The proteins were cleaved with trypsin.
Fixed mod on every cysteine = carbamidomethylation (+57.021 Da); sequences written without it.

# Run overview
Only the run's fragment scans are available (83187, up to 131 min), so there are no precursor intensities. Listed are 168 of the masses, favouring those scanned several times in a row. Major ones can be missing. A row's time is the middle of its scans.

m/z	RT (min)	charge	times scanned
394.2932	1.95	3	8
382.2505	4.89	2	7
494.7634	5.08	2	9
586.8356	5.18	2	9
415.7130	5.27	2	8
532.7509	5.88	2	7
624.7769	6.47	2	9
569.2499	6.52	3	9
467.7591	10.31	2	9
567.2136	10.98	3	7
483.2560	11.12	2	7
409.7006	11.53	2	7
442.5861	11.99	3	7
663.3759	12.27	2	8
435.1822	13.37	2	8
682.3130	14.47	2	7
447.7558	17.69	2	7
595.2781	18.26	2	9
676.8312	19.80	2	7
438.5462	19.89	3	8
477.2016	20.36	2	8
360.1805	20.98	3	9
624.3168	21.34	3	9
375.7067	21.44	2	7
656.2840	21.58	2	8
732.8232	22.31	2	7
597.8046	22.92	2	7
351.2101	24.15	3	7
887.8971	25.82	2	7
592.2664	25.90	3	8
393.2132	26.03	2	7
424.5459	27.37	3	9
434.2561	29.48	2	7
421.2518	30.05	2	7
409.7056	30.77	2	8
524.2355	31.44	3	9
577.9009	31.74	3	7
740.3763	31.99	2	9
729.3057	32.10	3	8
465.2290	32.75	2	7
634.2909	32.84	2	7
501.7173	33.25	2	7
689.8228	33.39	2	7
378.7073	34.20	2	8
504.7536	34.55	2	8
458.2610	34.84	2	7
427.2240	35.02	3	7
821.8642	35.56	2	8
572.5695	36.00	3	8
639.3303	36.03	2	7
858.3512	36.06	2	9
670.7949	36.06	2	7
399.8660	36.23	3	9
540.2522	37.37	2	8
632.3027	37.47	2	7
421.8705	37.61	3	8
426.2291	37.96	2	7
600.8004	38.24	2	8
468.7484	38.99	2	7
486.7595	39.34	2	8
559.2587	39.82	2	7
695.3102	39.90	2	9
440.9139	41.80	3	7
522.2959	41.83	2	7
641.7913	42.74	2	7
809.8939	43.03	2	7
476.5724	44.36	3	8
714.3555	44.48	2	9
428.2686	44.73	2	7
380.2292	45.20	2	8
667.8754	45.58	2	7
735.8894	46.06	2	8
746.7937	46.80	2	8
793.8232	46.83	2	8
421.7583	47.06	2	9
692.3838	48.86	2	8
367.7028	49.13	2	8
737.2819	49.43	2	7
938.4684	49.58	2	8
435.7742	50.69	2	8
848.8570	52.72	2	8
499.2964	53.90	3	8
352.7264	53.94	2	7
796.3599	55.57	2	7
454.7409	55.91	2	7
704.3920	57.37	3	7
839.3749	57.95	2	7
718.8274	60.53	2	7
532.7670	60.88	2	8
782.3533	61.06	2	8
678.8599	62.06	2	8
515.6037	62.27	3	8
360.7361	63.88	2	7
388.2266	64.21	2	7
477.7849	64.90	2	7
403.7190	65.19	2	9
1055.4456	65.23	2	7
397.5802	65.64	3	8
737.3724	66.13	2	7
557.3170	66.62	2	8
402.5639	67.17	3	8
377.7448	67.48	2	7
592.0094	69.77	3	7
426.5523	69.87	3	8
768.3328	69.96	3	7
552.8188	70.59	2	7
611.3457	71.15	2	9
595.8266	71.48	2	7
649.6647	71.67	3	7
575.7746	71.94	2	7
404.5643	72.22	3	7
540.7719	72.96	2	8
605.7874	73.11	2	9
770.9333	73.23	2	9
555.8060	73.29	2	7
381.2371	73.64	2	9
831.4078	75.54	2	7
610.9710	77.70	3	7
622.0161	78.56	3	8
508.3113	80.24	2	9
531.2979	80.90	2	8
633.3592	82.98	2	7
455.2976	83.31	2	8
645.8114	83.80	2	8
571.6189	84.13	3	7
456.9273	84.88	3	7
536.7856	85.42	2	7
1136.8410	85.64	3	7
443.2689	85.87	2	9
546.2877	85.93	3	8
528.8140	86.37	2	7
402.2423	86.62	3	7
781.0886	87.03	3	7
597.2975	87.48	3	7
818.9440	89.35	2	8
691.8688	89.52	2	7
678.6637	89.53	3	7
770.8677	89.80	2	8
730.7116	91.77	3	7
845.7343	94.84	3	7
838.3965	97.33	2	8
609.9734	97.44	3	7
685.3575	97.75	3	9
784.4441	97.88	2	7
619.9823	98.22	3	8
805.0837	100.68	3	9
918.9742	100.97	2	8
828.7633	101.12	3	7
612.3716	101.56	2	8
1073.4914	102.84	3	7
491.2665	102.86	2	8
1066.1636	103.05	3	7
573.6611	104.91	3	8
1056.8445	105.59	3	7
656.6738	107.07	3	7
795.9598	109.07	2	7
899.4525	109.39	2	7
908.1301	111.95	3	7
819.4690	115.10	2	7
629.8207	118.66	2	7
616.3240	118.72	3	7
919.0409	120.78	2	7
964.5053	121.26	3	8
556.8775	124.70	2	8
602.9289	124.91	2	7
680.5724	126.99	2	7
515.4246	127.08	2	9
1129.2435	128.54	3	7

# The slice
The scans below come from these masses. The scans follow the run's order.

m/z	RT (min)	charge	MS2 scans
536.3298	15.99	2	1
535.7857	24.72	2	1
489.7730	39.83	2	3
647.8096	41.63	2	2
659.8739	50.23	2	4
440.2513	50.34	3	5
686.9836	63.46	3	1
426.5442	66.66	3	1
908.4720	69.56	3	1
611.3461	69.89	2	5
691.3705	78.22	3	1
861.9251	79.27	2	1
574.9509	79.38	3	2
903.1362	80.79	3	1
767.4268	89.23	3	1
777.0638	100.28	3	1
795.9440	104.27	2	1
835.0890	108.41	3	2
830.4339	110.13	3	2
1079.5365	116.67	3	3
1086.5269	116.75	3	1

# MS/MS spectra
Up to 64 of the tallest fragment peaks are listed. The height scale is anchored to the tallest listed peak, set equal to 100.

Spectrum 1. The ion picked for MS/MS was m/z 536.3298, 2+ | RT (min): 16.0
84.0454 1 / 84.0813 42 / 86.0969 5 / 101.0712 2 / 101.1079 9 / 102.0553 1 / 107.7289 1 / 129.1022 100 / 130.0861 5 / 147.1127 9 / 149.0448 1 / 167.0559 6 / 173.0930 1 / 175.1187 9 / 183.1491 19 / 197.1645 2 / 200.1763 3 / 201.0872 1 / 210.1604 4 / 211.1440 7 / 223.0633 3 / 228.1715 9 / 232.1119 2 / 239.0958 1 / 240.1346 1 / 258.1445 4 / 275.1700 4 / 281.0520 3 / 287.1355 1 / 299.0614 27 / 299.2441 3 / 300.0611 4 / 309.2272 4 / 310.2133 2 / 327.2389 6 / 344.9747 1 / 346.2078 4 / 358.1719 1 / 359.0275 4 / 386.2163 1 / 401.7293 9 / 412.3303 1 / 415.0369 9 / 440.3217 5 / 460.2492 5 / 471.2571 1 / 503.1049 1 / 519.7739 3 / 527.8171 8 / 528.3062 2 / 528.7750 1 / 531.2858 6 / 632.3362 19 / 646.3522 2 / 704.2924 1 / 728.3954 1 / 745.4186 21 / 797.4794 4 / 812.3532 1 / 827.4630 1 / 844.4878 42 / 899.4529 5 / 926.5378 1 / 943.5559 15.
Assignments:
m/z 147.1127: y1 +K
m/z 275.1700: y2 +Q
m/z 346.2078: y3 +A
m/z 460.2492: y4 +N
m/z 531.2858: y5 +A
m/z 632.3362: y6 +T
m/z 745.4186: y7 +L
m/z 844.4878: y8 +V
m/z 943.5559: y9 +V
m/z 228.1715: b2 +KV
m/z 327.2389: b3 +V
m/z 440.3217: b4 +L
m/z 797.4794: b8
m/z 129.1022: y1-18
m/z 130.0861: y1-17
m/z 258.1445: y2-17
m/z 728.3954: y7-17
m/z 827.4630: y8-17
m/z 926.5378: y9-17
m/z 210.1604: b2-18
m/z 211.1440: b2-17
m/z 309.2272: b3-18
m/z 310.2133: b3-17
m/z 101.1079: a1
m/z 200.1763: a2
m/z 299.2441: a3
m/z 412.3303: a4
m/z 527.8171: parent-17(2+)
m/z 173.0930: internal-TA
m/z 287.1355: internal-TAN
m/z 358.1719: internal-TANA
m/z 84.0454: Q-17 immonium
m/z 84.0813: K-17 immonium
m/z 86.0969: L/I immonium
m/z 101.0712: Q immonium
Ranking:
#1 KVVLTANAQK	99%

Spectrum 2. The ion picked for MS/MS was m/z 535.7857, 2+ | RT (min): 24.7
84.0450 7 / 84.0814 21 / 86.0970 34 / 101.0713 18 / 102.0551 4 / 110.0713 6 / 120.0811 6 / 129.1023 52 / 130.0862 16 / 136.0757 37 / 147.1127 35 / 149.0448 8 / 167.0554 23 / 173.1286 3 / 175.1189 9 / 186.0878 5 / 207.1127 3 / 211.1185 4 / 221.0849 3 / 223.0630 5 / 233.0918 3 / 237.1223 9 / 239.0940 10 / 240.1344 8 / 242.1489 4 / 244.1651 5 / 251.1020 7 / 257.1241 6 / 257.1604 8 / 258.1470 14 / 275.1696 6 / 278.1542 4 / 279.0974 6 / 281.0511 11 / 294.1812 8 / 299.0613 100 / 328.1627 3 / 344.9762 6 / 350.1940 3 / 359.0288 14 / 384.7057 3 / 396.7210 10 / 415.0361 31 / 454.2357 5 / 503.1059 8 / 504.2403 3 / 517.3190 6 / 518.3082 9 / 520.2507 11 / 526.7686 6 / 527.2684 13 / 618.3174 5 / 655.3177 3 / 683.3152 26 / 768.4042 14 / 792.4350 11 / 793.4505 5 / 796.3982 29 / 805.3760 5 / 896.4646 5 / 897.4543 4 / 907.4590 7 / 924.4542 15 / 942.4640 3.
Assignments:
m/z 147.1127: y1 +K
m/z 275.1696: y2 +Q
m/z 520.2507: b4
m/z 683.3152: b5 +Y
m/z 796.3982: b6 +L
m/z 924.4542: b7 +Q
m/z 129.1023: y1-18
m/z 130.0862: y1-17
m/z 257.1604: y2-18
m/z 258.1470: y2-17
m/z 211.1185: b2-17
m/z 655.3177: a5
m/z 768.4042: a6
m/z 896.4646: a7
m/z 527.2684: parent-17(2+)
m/z 84.0450: E-18 immonium
m/z 84.0814: K-17 immonium
m/z 86.0970: L/I immonium
m/z 101.0713: Q immonium
m/z 102.0551: E immonium
m/z 136.0757: Y immonium
Ranking:
#1 ARYEYLQK	95%

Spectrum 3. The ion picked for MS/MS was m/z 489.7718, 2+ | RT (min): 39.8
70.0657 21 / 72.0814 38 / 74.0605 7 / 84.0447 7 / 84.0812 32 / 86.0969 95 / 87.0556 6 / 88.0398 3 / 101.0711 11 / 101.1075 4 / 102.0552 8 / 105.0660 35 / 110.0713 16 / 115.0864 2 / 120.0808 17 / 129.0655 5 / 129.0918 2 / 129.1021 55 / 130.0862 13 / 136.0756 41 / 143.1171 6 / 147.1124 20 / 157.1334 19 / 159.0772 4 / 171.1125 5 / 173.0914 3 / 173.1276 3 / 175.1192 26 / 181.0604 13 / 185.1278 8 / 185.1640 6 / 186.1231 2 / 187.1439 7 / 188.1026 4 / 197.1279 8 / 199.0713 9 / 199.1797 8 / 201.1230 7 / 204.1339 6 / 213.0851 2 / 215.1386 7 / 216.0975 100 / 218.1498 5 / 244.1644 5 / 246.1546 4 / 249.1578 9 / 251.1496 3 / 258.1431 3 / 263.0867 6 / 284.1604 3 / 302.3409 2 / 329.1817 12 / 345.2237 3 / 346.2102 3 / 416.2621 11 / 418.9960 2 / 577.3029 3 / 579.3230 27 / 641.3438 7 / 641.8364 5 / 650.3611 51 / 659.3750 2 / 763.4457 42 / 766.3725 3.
Assignments:
m/z 175.1192: y1 +R
m/z 246.1546: y2 +A
m/z 345.2237: y3 +V
m/z 416.2621: y4 +A
m/z 579.3230: y5 +Y
m/z 650.3611: y6 +A
m/z 763.4457: y7 +I
m/z 216.0975: b2 +SQ
m/z 329.1817: b3 +I
m/z 199.0713: b2-17
m/z 188.1026: a2
m/z 143.1171: internal-AV-28
m/z 157.1334: internal-IA-28
m/z 171.1125: internal-AV
m/z 185.1278: internal-IA
m/z 72.0814: V immonium
m/z 84.0447: Q-17 immonium
m/z 86.0969: L/I immonium
m/z 101.0711: Q immonium
m/z 136.0756: Y immonium
Ranking:
#1 SQIAYAVAR	99%

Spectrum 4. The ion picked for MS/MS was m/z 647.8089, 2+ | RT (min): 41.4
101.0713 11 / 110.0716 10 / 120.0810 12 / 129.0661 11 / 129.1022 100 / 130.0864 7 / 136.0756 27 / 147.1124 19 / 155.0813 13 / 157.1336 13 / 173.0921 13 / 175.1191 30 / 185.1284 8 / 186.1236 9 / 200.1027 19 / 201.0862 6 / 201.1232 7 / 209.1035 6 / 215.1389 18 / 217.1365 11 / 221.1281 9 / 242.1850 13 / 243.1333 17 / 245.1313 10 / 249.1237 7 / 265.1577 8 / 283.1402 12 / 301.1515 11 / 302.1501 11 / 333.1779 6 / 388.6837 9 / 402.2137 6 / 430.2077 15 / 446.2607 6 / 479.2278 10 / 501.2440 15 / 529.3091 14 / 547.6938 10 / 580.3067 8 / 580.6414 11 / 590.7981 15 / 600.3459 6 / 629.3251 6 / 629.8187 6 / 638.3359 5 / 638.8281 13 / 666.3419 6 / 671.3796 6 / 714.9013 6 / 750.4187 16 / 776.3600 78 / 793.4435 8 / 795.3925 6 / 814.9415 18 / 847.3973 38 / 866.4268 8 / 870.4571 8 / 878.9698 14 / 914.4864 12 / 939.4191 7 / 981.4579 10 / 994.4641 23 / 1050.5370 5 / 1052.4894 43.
Assignments:
m/z 147.1124: y1 +K
m/z 479.2278: y4 +CAT
m/z 776.3600: y7 +PAE
m/z 388.6837: y7(2+)
m/z 847.3973: y8 +A
m/z 994.4641: y9 +F
m/z 129.0661: b2 +GA
m/z 200.1027: b3 +A
m/z 301.1515: b4 +T
m/z 129.1022: y1-18
m/z 130.0864: y1-17
m/z 283.1402: b4-18
m/z 430.2077: b5-18
m/z 501.2440: b6-18
m/z 101.0713: a2
m/z 120.0810: F immonium
Ranking:
#1 GAATFAPAECATK	99%
Apparently also in the isolation window: LKADAEGYLGEK [z=2] - b2 242.1850, y3 333.1779, y4 446.2607, y6 666.3419, y7 795.3925, y8 866.4268, y9 981.4579, y10 1052.4894

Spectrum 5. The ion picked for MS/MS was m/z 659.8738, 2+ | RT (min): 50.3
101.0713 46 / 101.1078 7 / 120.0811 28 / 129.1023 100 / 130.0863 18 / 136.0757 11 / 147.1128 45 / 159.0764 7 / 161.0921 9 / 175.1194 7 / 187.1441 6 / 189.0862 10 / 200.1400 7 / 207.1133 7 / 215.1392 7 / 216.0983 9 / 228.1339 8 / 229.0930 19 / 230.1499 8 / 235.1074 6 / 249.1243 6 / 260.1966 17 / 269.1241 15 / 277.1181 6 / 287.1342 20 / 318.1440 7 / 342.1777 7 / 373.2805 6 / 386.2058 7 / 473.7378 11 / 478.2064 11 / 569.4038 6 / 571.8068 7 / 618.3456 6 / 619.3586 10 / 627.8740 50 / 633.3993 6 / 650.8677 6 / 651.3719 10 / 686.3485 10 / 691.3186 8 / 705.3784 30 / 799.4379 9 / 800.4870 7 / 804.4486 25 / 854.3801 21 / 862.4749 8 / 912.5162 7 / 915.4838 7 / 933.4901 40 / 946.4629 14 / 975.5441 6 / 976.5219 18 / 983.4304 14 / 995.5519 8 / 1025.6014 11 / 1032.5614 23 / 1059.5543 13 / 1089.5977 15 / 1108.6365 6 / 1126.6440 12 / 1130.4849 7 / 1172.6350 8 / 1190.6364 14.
Assignments:
m/z 147.1128: y1 +K
m/z 260.1966: y2 +I
m/z 373.2805: y3 +L
m/z 633.3993: y5 +IM(+15.99)
m/z 862.4749: y7 +ND
m/z 976.5219: y8 +N
m/z 1089.5977: y9 +L
m/z 1190.6364: y10 +T
m/z 230.1499: b2 +KT
m/z 686.3485: b6
m/z 799.4379: b7 +I
m/z 946.4629: b8 +M(+15.99)
m/z 473.7378: b8(2+)
m/z 1059.5543: b9 +L
m/z 1172.6350: b10 +I
m/z 129.1023: y1-18
m/z 130.0863: y1-17
m/z 569.4038: y5-64
m/z 912.5162: y8-64
m/z 1025.6014: y9-64
m/z 1126.6440: y10-64
m/z 995.5519: b9-64
m/z 1108.6365: b10-64
m/z 101.1078: a1
m/z 627.8740: parent-64(2+)
m/z 650.8677: parent-18(2+)
m/z 342.1777: internal-LNN
Ranking:
#1 KTLNNDIM(+15.99)LIK	99%

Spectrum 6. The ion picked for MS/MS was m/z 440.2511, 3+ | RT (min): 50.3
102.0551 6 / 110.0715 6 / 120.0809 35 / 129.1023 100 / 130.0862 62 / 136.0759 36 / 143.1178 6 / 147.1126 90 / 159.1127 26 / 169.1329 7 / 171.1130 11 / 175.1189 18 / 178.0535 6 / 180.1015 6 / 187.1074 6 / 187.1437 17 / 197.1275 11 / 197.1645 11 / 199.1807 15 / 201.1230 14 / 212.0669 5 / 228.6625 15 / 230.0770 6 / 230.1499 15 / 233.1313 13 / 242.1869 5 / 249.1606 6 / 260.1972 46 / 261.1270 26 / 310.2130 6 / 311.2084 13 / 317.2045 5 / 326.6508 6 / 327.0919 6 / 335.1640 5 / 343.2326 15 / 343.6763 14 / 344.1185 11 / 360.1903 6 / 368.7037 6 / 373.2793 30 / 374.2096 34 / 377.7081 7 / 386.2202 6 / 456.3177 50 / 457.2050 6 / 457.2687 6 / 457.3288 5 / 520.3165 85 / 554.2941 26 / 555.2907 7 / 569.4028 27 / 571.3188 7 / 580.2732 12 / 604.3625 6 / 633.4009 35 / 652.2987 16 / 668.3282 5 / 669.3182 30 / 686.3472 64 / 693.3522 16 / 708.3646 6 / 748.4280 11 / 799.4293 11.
Same neutral mass as scan 5, in a different charge state and at about the same time. The peaks in common include that scan's b2, b6, b7, y1, y2, y3 and y5.
Assignments:
m/z 147.1126: y1 +K
m/z 260.1972: y2 +I
m/z 373.2793: y3 +L
m/z 187.1437: y3(2+)
m/z 520.3165: y4 +M(+15.99)
m/z 633.4009: y5 +I
m/z 317.2045: y5(2+)
m/z 748.4280: y6 +D
m/z 230.1499: b2 +KT
m/z 343.2326: b3 +L
m/z 571.3188: b5 +NN
m/z 686.3472: b6 +D
m/z 343.6763: b6(2+)
m/z 799.4293: b7 +I
m/z 129.1023: y1-18
m/z 130.0862: y1-17
m/z 242.1869: y2-18
m/z 456.3177: y4-64
m/z 569.4028: y5-64
m/z 554.2941: b5-17
m/z 668.3282: b6-18
m/z 669.3182: b6-17
m/z 335.1640: b6-17(2+)
m/z 230.0770: internal-ND
m/z 233.1313: internal-IM(+15.99)-28
m/z 261.1270: internal-IM(+15.99)
m/z 344.1185: internal-NND
m/z 374.2096: internal-IM(+15.99)L
m/z 457.2050: internal-LNND
Ranking:
#1 KTLNNDIM(+15.99)LIK	99%

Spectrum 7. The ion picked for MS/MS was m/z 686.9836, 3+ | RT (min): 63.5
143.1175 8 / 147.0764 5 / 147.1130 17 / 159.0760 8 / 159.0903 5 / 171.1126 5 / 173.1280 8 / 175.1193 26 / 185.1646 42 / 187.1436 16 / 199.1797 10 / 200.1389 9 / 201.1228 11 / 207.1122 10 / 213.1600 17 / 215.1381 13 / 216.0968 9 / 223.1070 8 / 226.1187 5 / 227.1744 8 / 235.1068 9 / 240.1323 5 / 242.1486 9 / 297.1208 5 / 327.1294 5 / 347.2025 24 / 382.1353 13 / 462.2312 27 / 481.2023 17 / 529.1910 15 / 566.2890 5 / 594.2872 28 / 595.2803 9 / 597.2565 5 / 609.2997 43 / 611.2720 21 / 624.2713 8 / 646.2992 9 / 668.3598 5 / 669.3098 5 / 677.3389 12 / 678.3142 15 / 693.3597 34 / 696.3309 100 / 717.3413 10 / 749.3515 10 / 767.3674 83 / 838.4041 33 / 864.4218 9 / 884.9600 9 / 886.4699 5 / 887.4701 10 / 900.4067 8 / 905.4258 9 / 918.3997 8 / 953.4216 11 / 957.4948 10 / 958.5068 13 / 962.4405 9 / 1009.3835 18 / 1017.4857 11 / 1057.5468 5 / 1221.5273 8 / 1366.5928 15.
Assignments:
m/z 175.1193: y1 +R
m/z 347.2025: y3 +AT
m/z 462.2312: y4 +D
m/z 609.2997: y5 +F
m/z 696.3309: y6 +S
m/z 767.3674: y7 +A
m/z 838.4041: y8 +A
m/z 953.4216: y9 +D
m/z 1366.5928: y13
m/z 213.1600: b2 +VL
m/z 594.2872: b5 +DEH
m/z 693.3597: b6 +V
m/z 905.4258: b8 +PD
m/z 1221.5273: b11 +SND
m/z 611.2720: b11(2+)
m/z 223.1070: y4-17(2+)
m/z 678.3142: y6-18
m/z 749.3515: y7-18
m/z 185.1646: a2
m/z 566.2890: a5
m/z 159.0760: internal-AS
m/z 207.1122: internal-SF-28
m/z 235.1068: internal-SF
m/z 382.1353: internal-DEH
m/z 481.2023: internal-DEHV
m/z 529.1910: internal-PDSND
Ranking:
#1 VLDEHVPDSNDAASFDATR	99%

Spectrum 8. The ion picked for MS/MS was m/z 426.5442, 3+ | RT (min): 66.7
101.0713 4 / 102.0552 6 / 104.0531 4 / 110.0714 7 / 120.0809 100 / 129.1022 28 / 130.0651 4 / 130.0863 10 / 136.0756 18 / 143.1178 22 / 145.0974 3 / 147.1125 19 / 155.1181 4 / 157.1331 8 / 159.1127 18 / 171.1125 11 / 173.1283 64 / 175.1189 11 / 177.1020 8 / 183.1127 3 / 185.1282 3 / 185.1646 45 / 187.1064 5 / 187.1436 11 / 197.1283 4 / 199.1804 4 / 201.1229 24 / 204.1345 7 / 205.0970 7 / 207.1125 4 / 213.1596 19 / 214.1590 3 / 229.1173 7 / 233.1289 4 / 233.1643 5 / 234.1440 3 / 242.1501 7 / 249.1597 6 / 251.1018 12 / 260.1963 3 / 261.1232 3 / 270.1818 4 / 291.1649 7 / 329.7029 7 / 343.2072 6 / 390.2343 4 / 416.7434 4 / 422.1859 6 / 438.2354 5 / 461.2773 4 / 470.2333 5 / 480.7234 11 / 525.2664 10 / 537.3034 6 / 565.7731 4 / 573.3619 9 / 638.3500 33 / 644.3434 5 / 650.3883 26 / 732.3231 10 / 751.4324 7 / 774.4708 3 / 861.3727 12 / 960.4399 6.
Assignments:
m/z 147.1125: y1 +K
m/z 204.1345: y2 +G
m/z 470.2333: y4 +HE
m/z 732.3231: y6 +FD
m/z 861.3727: y7 +E
m/z 960.4399: y8 +V
m/z 480.7234: y8(2+)
m/z 565.7731: y10(2+) +GI
m/z 205.0970: b2 +FG
m/z 129.1022: y1-18
m/z 130.0863: y1-17
m/z 187.1064: y2-17
m/z 422.1859: y7-18(2+)
m/z 177.1020: a2
m/z 270.1818: internal-GIV
m/z 102.0552: E immonium
m/z 110.0714: H immonium
m/z 120.0809: F immonium
Ranking:
#1 FGIVEFDHEGK	99%

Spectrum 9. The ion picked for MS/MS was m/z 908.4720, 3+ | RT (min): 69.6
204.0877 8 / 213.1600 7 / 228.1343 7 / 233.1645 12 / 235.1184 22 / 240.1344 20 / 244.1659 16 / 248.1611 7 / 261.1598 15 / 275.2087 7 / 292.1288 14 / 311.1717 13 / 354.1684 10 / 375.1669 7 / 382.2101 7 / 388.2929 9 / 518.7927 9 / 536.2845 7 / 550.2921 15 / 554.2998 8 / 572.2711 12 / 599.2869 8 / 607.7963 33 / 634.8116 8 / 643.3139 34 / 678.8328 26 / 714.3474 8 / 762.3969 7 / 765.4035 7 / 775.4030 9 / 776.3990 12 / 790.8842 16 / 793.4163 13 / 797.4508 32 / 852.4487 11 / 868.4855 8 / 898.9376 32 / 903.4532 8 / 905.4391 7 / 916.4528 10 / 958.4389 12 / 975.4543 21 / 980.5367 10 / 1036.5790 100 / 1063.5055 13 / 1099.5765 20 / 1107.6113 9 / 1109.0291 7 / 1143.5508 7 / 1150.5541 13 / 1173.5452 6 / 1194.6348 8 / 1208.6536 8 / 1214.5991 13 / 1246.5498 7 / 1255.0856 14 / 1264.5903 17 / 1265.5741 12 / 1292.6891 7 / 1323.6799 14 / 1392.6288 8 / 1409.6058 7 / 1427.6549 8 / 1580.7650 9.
Assignments:
m/z 244.1659: y2 +PK
m/z 797.4508: y8
m/z 868.4855: y9 +A
m/z 1036.5790: y11 +PA
m/z 518.7927: y11(2+)
m/z 1107.6113: y12 +A
m/z 1194.6348: y13 +S
m/z 228.1343: b2 +QV
m/z 975.4543: b10
m/z 1143.5508: b12 +PA
m/z 958.4389: b10-17
m/z 240.1344: internal-APA
m/z 311.1717: internal-APAA
m/z 382.2101: internal-PAAAA
Ranking:
#1 QVLSGM(+15.99)TGNAPAAAAATSAPAAPAGNTIPK as its M+1 isotope	90%

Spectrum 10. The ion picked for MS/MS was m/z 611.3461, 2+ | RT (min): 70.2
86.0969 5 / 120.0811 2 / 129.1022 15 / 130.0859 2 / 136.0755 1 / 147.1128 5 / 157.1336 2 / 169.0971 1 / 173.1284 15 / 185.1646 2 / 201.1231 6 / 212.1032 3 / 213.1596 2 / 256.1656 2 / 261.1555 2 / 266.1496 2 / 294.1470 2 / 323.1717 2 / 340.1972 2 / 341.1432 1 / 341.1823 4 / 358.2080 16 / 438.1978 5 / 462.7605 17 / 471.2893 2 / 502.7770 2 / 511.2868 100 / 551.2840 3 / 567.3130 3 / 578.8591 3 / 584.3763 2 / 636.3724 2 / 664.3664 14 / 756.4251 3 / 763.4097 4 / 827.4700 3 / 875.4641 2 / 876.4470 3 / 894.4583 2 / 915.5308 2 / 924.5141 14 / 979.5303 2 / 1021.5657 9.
Assignments: no ion series assigned
Ranking: unidentified

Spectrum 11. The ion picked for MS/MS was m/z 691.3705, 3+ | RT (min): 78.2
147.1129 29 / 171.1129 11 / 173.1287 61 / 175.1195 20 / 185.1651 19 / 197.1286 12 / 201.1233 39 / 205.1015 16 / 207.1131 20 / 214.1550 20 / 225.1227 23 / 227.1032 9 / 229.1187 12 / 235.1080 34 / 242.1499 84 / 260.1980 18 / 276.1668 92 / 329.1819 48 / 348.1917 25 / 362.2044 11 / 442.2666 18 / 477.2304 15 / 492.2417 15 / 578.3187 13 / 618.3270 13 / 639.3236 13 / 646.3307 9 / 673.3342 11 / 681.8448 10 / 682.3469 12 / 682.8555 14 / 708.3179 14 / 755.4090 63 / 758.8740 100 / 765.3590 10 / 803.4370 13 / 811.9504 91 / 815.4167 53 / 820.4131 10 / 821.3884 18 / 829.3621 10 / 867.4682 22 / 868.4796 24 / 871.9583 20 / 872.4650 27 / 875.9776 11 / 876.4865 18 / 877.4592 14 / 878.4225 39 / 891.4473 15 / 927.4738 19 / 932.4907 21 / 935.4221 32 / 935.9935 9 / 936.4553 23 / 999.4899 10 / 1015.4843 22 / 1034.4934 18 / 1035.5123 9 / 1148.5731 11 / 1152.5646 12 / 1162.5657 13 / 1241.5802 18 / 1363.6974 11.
Assignments:
m/z 175.1195: y1 +R
m/z 276.1668: y2 +T
m/z 492.2417: y4 +TD
m/z 708.3179: y6 +TD
m/z 878.4225: y8 +GL
m/z 1015.4843: y9 +H
m/z 758.8740: y13(2+)
m/z 815.4167: y14(2+) +L
m/z 871.9583: y15(2+) +I
m/z 935.9935: y16(2+) +Q
m/z 201.1233: b2 +SL
m/z 329.1819: b3 +Q
m/z 442.2666: b4 +I
m/z 927.4738: y16-17(2+)
m/z 173.1287: a2
m/z 639.3236: internal-PEKFH
m/z 872.4650: y15(2+) isotope
Ranking:
#1 SLQILPEKFHGLTDTDTR as its M+1 isotope	99%

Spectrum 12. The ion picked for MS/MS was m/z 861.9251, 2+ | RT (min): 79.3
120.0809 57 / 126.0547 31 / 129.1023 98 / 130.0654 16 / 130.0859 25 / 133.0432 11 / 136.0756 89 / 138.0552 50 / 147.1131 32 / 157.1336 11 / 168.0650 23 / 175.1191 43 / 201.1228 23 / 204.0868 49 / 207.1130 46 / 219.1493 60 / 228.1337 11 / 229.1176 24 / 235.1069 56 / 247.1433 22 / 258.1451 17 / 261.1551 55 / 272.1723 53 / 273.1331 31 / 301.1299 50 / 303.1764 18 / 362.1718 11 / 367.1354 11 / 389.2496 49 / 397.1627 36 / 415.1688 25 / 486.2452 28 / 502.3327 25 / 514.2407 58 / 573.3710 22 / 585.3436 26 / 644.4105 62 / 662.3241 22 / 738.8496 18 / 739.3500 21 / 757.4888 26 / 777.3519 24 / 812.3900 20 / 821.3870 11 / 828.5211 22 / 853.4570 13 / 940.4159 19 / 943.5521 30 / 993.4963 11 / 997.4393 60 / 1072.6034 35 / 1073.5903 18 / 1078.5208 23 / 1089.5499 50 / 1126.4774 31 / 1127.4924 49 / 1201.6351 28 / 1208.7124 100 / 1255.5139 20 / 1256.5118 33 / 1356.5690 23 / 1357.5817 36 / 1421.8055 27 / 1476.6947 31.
Assignments:
m/z 147.1131: y1 +K
m/z 261.1551: y3 +GG
m/z 389.2496: y4 +K
m/z 502.3327: y5 +I
m/z 573.3710: y6 +A
m/z 644.4105: y7 +A
m/z 757.4888: y8 +I
m/z 828.5211: y9 +A
m/z 943.5521: y10 +D
m/z 1072.6034: y11 +E
m/z 1201.6351: y12 +E
m/z 1476.6947: y14 +DC
m/z 738.8496: y14(2+)
m/z 812.3900: y15(2+) +F
m/z 247.1433: b2 +VF
m/z 362.1718: b3 +D
m/z 129.1023: y1-18
m/z 130.0859: y1-17
m/z 219.1493: a2
m/z 120.0809: F immonium
m/z 133.0432: C(cam) immonium
m/z 739.3500: y14(2+) isotope
Ranking:
#1 VFDCEEDAIAAIKGGK	99%

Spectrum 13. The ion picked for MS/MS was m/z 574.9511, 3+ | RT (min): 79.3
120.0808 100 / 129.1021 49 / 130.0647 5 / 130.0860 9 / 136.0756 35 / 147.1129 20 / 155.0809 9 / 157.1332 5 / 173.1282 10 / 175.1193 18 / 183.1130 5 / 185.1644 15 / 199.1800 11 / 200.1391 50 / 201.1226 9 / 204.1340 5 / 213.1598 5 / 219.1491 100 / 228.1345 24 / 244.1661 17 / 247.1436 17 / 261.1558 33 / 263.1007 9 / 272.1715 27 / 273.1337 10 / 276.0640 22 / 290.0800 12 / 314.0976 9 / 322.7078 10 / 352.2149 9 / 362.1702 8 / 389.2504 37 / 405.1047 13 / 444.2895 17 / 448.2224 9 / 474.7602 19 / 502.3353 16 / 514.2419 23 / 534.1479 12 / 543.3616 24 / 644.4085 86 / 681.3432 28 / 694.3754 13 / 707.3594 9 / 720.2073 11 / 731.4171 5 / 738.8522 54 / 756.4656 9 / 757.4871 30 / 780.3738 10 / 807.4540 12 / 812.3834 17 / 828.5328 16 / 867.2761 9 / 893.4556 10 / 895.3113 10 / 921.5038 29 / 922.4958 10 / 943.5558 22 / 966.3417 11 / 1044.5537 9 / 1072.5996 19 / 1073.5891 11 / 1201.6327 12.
Same neutral mass as scan 12, at another charge and at about the same time. Recurring here: that scan's y7, y8, y9, y10, y11, y12, y14(2+) and y15(2+).
Assignments:
m/z 147.1129: y1 +K
m/z 204.1340: y2 +G
m/z 261.1558: y3 +G
m/z 389.2504: y4 +K
m/z 502.3353: y5 +I
m/z 644.4085: y7 +AA
m/z 322.7078: y7(2+)
m/z 757.4871: y8 +I
m/z 828.5328: y9 +A
m/z 943.5558: y10 +D
m/z 1072.5996: y11 +E
m/z 1201.6327: y12 +E
m/z 681.3432: y13(2+) +C
m/z 738.8522: y14(2+) +D
m/z 812.3834: y15(2+) +F
m/z 247.1436: b2 +VF
m/z 362.1702: b3 +D
m/z 895.3113: b7
m/z 966.3417: b8 +A
m/z 129.1021: y1-18
m/z 130.0860: y1-17
m/z 219.1491: a2
m/z 263.1007: internal-FD
m/z 276.0640: internal-DC
m/z 290.0800: internal-CE
m/z 405.1047: internal-DCE
m/z 534.1479: internal-DCEE
m/z 120.0808: F immonium
Ranking:
#1 VFDCEEDAIAAIKGGK	99%

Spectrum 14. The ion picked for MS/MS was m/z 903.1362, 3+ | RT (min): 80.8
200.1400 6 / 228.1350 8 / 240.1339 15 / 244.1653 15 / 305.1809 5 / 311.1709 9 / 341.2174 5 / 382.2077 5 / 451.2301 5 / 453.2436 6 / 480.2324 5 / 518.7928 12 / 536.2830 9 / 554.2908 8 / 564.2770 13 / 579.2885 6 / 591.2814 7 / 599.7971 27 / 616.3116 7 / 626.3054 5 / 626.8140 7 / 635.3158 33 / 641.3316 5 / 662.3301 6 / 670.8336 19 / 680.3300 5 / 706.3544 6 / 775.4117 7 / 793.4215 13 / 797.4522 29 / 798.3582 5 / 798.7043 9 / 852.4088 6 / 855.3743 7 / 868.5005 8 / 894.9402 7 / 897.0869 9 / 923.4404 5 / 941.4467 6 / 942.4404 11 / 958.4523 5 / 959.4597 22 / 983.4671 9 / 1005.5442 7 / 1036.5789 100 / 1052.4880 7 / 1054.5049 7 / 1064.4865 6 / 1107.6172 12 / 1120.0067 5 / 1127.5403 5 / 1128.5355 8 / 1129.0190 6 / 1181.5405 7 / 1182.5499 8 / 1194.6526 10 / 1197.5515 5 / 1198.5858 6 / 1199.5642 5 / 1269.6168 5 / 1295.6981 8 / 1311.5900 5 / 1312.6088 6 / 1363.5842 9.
Assignments:
m/z 244.1653: y2 +PK
m/z 797.4522: y8
m/z 1036.5789: y11 +PAA
m/z 518.7928: y11(2+)
m/z 1107.6172: y12 +A
m/z 1194.6526: y13 +S
m/z 1295.6981: y14 +T
m/z 228.1350: b2 +QV
m/z 341.2174: b3 +L
m/z 616.3116: b6 +SGM
m/z 959.4597: b10
m/z 1127.5403: b12 +PA
m/z 1198.5858: b13 +A
m/z 1269.6168: b14 +A
m/z 941.4467: b10-18
m/z 942.4404: b10-17
m/z 200.1400: a2
m/z 240.1339: internal-APA
m/z 311.1709: internal-APAA
m/z 382.2077: internal-PAAAA
m/z 453.2436: internal-PAAAAA
m/z 554.2908: internal-PAGNTI
m/z 1128.5355: b12 isotope
Ranking:
#1 QVLSGMTGNAPAAAAATSAPAAPAGNTIPK as its M+1 isotope	90%

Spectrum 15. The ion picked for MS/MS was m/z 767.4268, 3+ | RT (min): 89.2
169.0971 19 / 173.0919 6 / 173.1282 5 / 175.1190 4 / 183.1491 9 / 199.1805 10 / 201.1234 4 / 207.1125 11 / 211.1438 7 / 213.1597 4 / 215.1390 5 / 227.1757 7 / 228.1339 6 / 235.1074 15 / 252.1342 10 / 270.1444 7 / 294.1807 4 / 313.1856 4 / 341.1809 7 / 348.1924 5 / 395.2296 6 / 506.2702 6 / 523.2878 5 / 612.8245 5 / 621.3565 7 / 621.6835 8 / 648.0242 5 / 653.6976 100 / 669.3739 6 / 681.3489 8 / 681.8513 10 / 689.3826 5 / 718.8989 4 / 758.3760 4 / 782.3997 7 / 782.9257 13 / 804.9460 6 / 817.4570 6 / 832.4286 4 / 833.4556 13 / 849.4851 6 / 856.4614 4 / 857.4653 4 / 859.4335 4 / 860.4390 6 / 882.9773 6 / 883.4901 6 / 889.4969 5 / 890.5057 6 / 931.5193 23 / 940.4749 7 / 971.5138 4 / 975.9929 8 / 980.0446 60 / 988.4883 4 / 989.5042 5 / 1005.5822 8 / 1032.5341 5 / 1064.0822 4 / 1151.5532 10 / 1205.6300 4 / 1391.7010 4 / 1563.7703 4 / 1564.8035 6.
Assignments:
m/z 395.2296: y3 +FTK
m/z 523.2878: y4 +Q
m/z 849.4851: y7 +NIV
m/z 1005.5822: y9 +GV
m/z 804.9460: y15(2+)
m/z 833.4556: y16(2+) +G
m/z 882.9773: y17(2+) +V
m/z 931.5193: y18(2+) +P
m/z 980.0446: y19(2+) +P
m/z 1064.0822: y21(2+) +PA
m/z 173.0919: b2 +AT
m/z 270.1444: b3 +P
m/z 341.1809: b4 +A
m/z 1564.8035: b17
m/z 782.9257: b17(2+)
m/z 252.1342: b3-18
m/z 313.1856: a4
m/z 294.1807: internal-PPV
Ranking:
#1 ATPAPPVGPALGQHGVNIVQFTK as its M+1 isotope	99%

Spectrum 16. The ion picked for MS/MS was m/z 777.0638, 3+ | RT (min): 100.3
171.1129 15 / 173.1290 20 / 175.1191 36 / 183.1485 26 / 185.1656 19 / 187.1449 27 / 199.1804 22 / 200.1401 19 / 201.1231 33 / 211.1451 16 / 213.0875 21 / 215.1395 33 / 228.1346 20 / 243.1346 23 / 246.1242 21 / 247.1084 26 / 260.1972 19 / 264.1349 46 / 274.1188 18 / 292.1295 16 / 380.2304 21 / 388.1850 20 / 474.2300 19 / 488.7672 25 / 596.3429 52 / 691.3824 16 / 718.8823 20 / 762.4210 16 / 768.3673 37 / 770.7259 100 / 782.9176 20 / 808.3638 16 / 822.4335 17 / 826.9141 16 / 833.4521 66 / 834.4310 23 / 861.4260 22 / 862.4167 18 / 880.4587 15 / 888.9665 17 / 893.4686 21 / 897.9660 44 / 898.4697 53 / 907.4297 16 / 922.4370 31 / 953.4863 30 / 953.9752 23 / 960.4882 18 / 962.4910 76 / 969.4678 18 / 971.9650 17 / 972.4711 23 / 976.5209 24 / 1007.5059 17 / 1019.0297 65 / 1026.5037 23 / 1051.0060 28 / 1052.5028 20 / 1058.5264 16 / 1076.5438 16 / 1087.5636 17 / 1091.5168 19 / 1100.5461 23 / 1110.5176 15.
Assignments:
m/z 260.1972: y2 +LK
m/z 718.8823: y12(2+)
m/z 782.9176: y13(2+) +Q
m/z 833.4521: y14(2+) +T
m/z 897.9660: y15(2+) +E
m/z 962.4910: y16(2+) +E
m/z 1019.0297: y17(2+) +L
m/z 1100.5461: y18(2+) +Y
m/z 292.1295: b2 +QY
m/z 1091.5168: b18(2+)
m/z 888.9665: y15-18(2+)
m/z 953.4863: y16-18(2+)
m/z 953.9752: y16-17(2+)
m/z 274.1188: b2-18
m/z 388.1850: b3-17
m/z 264.1349: a2
m/z 770.7259: parent-18(3+)
m/z 898.4697: y15(2+) isotope
Ranking:
#1 QYLEETQSEVRETFLSQLK as its M+1 isotope	99%

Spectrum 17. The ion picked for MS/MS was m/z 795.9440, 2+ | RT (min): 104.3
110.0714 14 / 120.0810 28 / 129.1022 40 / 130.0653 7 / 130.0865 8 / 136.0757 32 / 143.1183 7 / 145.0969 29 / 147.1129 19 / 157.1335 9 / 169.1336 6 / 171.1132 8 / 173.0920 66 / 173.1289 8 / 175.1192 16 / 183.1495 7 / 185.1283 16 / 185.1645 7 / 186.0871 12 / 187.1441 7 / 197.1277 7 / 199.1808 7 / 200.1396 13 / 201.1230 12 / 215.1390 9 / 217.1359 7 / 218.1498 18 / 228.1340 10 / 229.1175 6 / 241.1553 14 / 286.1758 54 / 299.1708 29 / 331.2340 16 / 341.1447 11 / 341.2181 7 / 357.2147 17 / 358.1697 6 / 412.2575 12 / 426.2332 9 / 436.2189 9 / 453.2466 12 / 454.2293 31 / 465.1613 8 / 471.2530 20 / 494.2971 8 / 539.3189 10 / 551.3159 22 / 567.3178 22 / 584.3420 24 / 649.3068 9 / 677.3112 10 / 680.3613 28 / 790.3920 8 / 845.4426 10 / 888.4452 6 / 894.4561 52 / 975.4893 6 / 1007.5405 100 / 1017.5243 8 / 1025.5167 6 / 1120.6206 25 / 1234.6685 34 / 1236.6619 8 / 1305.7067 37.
Assignments:
m/z 147.1129: y1 +K
m/z 218.1498: y2 +A
m/z 331.2340: y3 +I
m/z 494.2971: y4 +Y
m/z 551.3159: y5 +G
m/z 680.3613: y6 +E
m/z 894.4561: y8 +VD
m/z 1007.5405: y9 +L
m/z 1120.6206: y10 +I
m/z 1234.6685: y11 +N
m/z 1305.7067: y12 +A
m/z 173.0920: b2 +TA
m/z 286.1758: b3 +I
m/z 357.2147: b4 +A
m/z 471.2530: b5 +N
m/z 584.3420: b6 +I
m/z 129.1022: y1-18
m/z 130.0865: y1-17
m/z 200.1396: y2-18
m/z 201.1230: y2-17
m/z 453.2466: b5-18
m/z 454.2293: b5-17
m/z 567.3178: b6-17
m/z 145.0969: a2
m/z 157.1335: internal-AI-28
m/z 185.1283: internal-AI
m/z 186.0871: internal-AN
m/z 228.1340: internal-NI
m/z 299.1708: internal-IAN
m/z 341.2181: internal-NIL
m/z 412.2575: internal-IANI
m/z 465.1613: internal-DEGY
m/z 136.0757: Y immonium
Ranking:
#1 TAIANILVDEGYIAK	99%

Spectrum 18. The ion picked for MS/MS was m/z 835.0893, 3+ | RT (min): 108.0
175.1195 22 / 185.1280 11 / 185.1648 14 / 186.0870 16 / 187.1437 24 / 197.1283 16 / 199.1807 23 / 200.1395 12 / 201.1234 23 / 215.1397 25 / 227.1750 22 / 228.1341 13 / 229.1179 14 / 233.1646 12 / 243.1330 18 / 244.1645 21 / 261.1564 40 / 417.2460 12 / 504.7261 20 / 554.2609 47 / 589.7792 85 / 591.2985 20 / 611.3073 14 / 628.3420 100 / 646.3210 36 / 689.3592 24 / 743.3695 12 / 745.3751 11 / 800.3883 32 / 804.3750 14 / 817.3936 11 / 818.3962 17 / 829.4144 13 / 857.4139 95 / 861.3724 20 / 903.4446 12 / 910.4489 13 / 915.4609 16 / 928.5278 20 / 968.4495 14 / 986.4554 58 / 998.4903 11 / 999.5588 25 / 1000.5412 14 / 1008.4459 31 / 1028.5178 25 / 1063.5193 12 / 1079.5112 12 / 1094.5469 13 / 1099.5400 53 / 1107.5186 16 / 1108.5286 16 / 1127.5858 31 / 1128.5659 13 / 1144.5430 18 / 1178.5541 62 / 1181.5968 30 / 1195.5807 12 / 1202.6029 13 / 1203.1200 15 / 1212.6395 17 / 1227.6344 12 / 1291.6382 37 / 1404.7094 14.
Assignments:
m/z 261.1564: y2 +NK
m/z 417.2460: y4 +GV
m/z 628.3420: y6 +PN
m/z 743.3695: y7 +D
m/z 800.3883: y8 +G
m/z 857.4139: y9 +G
m/z 986.4554: y10 +E
m/z 1099.5400: y11 +L
m/z 200.1395: b2 +KA
m/z 861.3724: b9
m/z 1008.4459: b10 +F
m/z 504.7261: b10(2+)
m/z 1107.5186: b11 +V
m/z 554.2609: b11(2+)
m/z 1178.5541: b12 +A
m/z 589.7792: b12(2+)
m/z 1291.6382: b13 +L
m/z 646.3210: b13(2+)
m/z 1404.7094: b14 +I
m/z 968.4495: y10-18
m/z 1108.5286: y22-17(2+)
m/z 1227.6344: b13-64
m/z 1063.5193: b22-18(2+)
m/z 829.4144: parent-17(3+)
m/z 185.1280: internal-AL
m/z 199.1807: internal-LI-28
m/z 215.1397: internal-LE-28
m/z 227.1750: internal-LI
m/z 243.1330: internal-LE
Ranking:
#1 KAAAM(+15.99)EGADFVALILEGGDPNGVNK	99%

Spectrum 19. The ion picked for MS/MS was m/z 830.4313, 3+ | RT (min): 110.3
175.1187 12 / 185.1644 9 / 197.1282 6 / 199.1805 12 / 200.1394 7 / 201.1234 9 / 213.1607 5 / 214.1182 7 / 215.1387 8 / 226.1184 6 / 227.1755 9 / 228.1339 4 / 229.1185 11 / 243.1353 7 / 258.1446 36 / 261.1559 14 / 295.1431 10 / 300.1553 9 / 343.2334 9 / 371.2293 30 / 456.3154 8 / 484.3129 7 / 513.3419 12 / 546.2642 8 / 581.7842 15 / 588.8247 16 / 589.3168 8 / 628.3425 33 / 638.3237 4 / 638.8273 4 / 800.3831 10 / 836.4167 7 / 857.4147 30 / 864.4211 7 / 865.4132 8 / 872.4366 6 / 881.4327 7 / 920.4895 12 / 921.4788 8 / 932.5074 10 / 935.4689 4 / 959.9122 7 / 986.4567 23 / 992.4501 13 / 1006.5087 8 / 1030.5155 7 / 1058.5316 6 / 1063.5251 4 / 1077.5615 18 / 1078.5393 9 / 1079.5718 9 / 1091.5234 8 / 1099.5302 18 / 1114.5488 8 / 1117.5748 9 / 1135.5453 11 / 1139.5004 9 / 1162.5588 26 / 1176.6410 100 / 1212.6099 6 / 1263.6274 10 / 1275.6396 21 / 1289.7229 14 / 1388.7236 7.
Assignments:
m/z 261.1559: y2 +NK
m/z 628.3425: y6
m/z 800.3831: y8 +GD
m/z 857.4147: y9 +G
m/z 986.4567: y10 +E
m/z 1099.5302: y11 +L
m/z 1212.6099: y12 +I
m/z 200.1394: b2 +KA
m/z 992.4501: b10
m/z 1091.5234: b11 +V
m/z 546.2642: b11(2+)
m/z 1162.5588: b12 +A
m/z 581.7842: b12(2+)
m/z 1275.6396: b13 +L
m/z 638.3237: b13(2+)
m/z 1388.7236: b14 +I
m/z 1063.5251: a11
m/z 214.1182: internal-AAA
m/z 300.1553: internal-LEG
m/z 638.8273: b13(2+) isotope
Ranking:
#1 KAAAMEGADFVALILEGGDPNGVNK as its M+2 isotope	90%

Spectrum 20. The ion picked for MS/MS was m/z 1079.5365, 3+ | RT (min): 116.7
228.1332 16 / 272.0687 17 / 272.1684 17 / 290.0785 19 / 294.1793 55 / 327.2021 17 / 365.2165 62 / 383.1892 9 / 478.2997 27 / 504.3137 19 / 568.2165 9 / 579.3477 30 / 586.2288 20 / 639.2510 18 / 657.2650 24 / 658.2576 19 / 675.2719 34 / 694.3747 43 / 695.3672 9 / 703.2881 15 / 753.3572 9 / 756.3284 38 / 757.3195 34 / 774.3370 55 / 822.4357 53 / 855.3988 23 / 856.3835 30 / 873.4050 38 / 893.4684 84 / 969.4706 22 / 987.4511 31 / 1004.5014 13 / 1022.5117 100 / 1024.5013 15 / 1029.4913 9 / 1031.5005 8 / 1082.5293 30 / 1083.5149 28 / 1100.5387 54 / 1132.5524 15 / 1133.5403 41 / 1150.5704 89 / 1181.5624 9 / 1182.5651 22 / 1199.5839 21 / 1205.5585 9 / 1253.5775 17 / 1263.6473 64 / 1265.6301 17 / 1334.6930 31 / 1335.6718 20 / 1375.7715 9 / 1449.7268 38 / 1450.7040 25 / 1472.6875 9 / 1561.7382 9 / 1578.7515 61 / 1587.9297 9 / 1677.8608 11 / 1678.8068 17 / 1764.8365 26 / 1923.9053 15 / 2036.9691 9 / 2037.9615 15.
Assignments:
m/z 294.1793: y2 +FK
m/z 365.2165: y3 +A
m/z 478.2997: y4 +L
m/z 579.3477: y5 +T
m/z 694.3747: y6 +D
m/z 822.4357: y7 +Q
m/z 893.4684: y8 +A
m/z 1022.5117: y9 +E
m/z 1150.5704: y10 +Q
m/z 1263.6473: y11 +L
m/z 1334.6930: y12 +A
m/z 1449.7268: y13 +D
m/z 1578.7515: y14 +E
m/z 1764.8365: y16 +SV
m/z 2036.9691: y19 +NGT
m/z 290.0785: b2 +EC
m/z 675.2719: b6
m/z 774.3370: b7 +V
m/z 873.4050: b8 +V
m/z 987.4511: b9 +N
m/z 1100.5387: b10 +I
m/z 1004.5014: y9-18
m/z 1132.5524: y10-18
m/z 1133.5403: y10-17
m/z 1561.7382: y14-17
m/z 272.0687: b2-18
m/z 586.2288: b5-18
m/z 657.2650: b6-18
m/z 756.3284: b7-18
m/z 757.3195: b7-17
m/z 855.3988: b8-18
m/z 856.3835: b8-17
m/z 1082.5293: b10-18
m/z 1083.5149: b10-17
m/z 1182.5651: b11-17
m/z 228.1332: internal-NI
m/z 327.2021: internal-VNI
m/z 2037.9615: y19 isotope
Ranking:
#1 ECVNTAVVNIVNGTSVEDALQEAQDTLAFK as its M+1 isotope	70%
#2 ECVNTAVVNIVN(+0.98)GTSVEDALQEAQDTLAFK	30%

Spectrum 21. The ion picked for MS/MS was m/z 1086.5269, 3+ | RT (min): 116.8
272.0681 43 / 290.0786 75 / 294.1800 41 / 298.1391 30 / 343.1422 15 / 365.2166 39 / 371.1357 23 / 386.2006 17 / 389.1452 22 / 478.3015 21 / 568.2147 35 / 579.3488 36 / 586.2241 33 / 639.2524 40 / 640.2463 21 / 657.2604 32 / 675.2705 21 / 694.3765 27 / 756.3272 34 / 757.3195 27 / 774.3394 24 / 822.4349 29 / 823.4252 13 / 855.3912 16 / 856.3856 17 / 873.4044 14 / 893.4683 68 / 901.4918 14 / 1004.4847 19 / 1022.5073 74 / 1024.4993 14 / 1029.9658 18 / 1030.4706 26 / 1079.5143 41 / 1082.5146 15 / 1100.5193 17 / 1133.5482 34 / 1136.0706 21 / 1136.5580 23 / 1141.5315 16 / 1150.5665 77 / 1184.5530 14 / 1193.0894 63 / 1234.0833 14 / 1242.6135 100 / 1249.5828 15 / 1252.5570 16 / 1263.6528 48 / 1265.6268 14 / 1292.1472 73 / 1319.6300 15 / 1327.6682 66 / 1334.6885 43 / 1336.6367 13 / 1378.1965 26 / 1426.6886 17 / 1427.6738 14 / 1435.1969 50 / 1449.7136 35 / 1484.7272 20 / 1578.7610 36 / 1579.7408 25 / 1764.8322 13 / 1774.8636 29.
Assignments: no ion series assigned
Ranking: unassigned

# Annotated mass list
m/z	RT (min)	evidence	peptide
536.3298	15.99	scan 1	KVVLTANAQK
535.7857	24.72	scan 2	ARYEYLQK
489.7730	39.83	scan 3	SQIAYAVAR
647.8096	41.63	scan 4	GAATFAPAECATK
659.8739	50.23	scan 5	KTLNNDIM(+15.99)LIK
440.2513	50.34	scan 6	KTLNNDIM(+15.99)LIK
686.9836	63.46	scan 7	VLDEHVPDSNDAASFDATR
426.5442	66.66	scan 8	FGIVEFDHEGK
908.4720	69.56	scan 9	QVLSGM(+15.99)TGNAPAAAAATSAPAAPAGNTIPK as its M+1 isotope
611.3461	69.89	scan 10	not assigned
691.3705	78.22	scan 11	SLQILPEKFHGLTDTDTR as its M+1 isotope
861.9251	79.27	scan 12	VFDCEEDAIAAIKGGK
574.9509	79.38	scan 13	VFDCEEDAIAAIKGGK
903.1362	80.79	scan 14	QVLSGMTGNAPAAAAATSAPAAPAGNTIPK as its M+1 isotope
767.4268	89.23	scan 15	ATPAPPVGPALGQHGVNIVQFTK as its M+1 isotope
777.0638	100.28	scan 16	QYLEETQSEVRETFLSQLK as its M+1 isotope
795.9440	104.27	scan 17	TAIANILVDEGYIAK
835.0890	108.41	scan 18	KAAAM(+15.99)EGADFVALILEGGDPNGVNK
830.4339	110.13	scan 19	KAAAMEGADFVALILEGGDPNGVNK as its M+2 isotope
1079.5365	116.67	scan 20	ECVNTAVVNIVNGTSVEDALQEAQDTLAFK as its M+1 isotope (uncertain)
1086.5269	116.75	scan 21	not assigned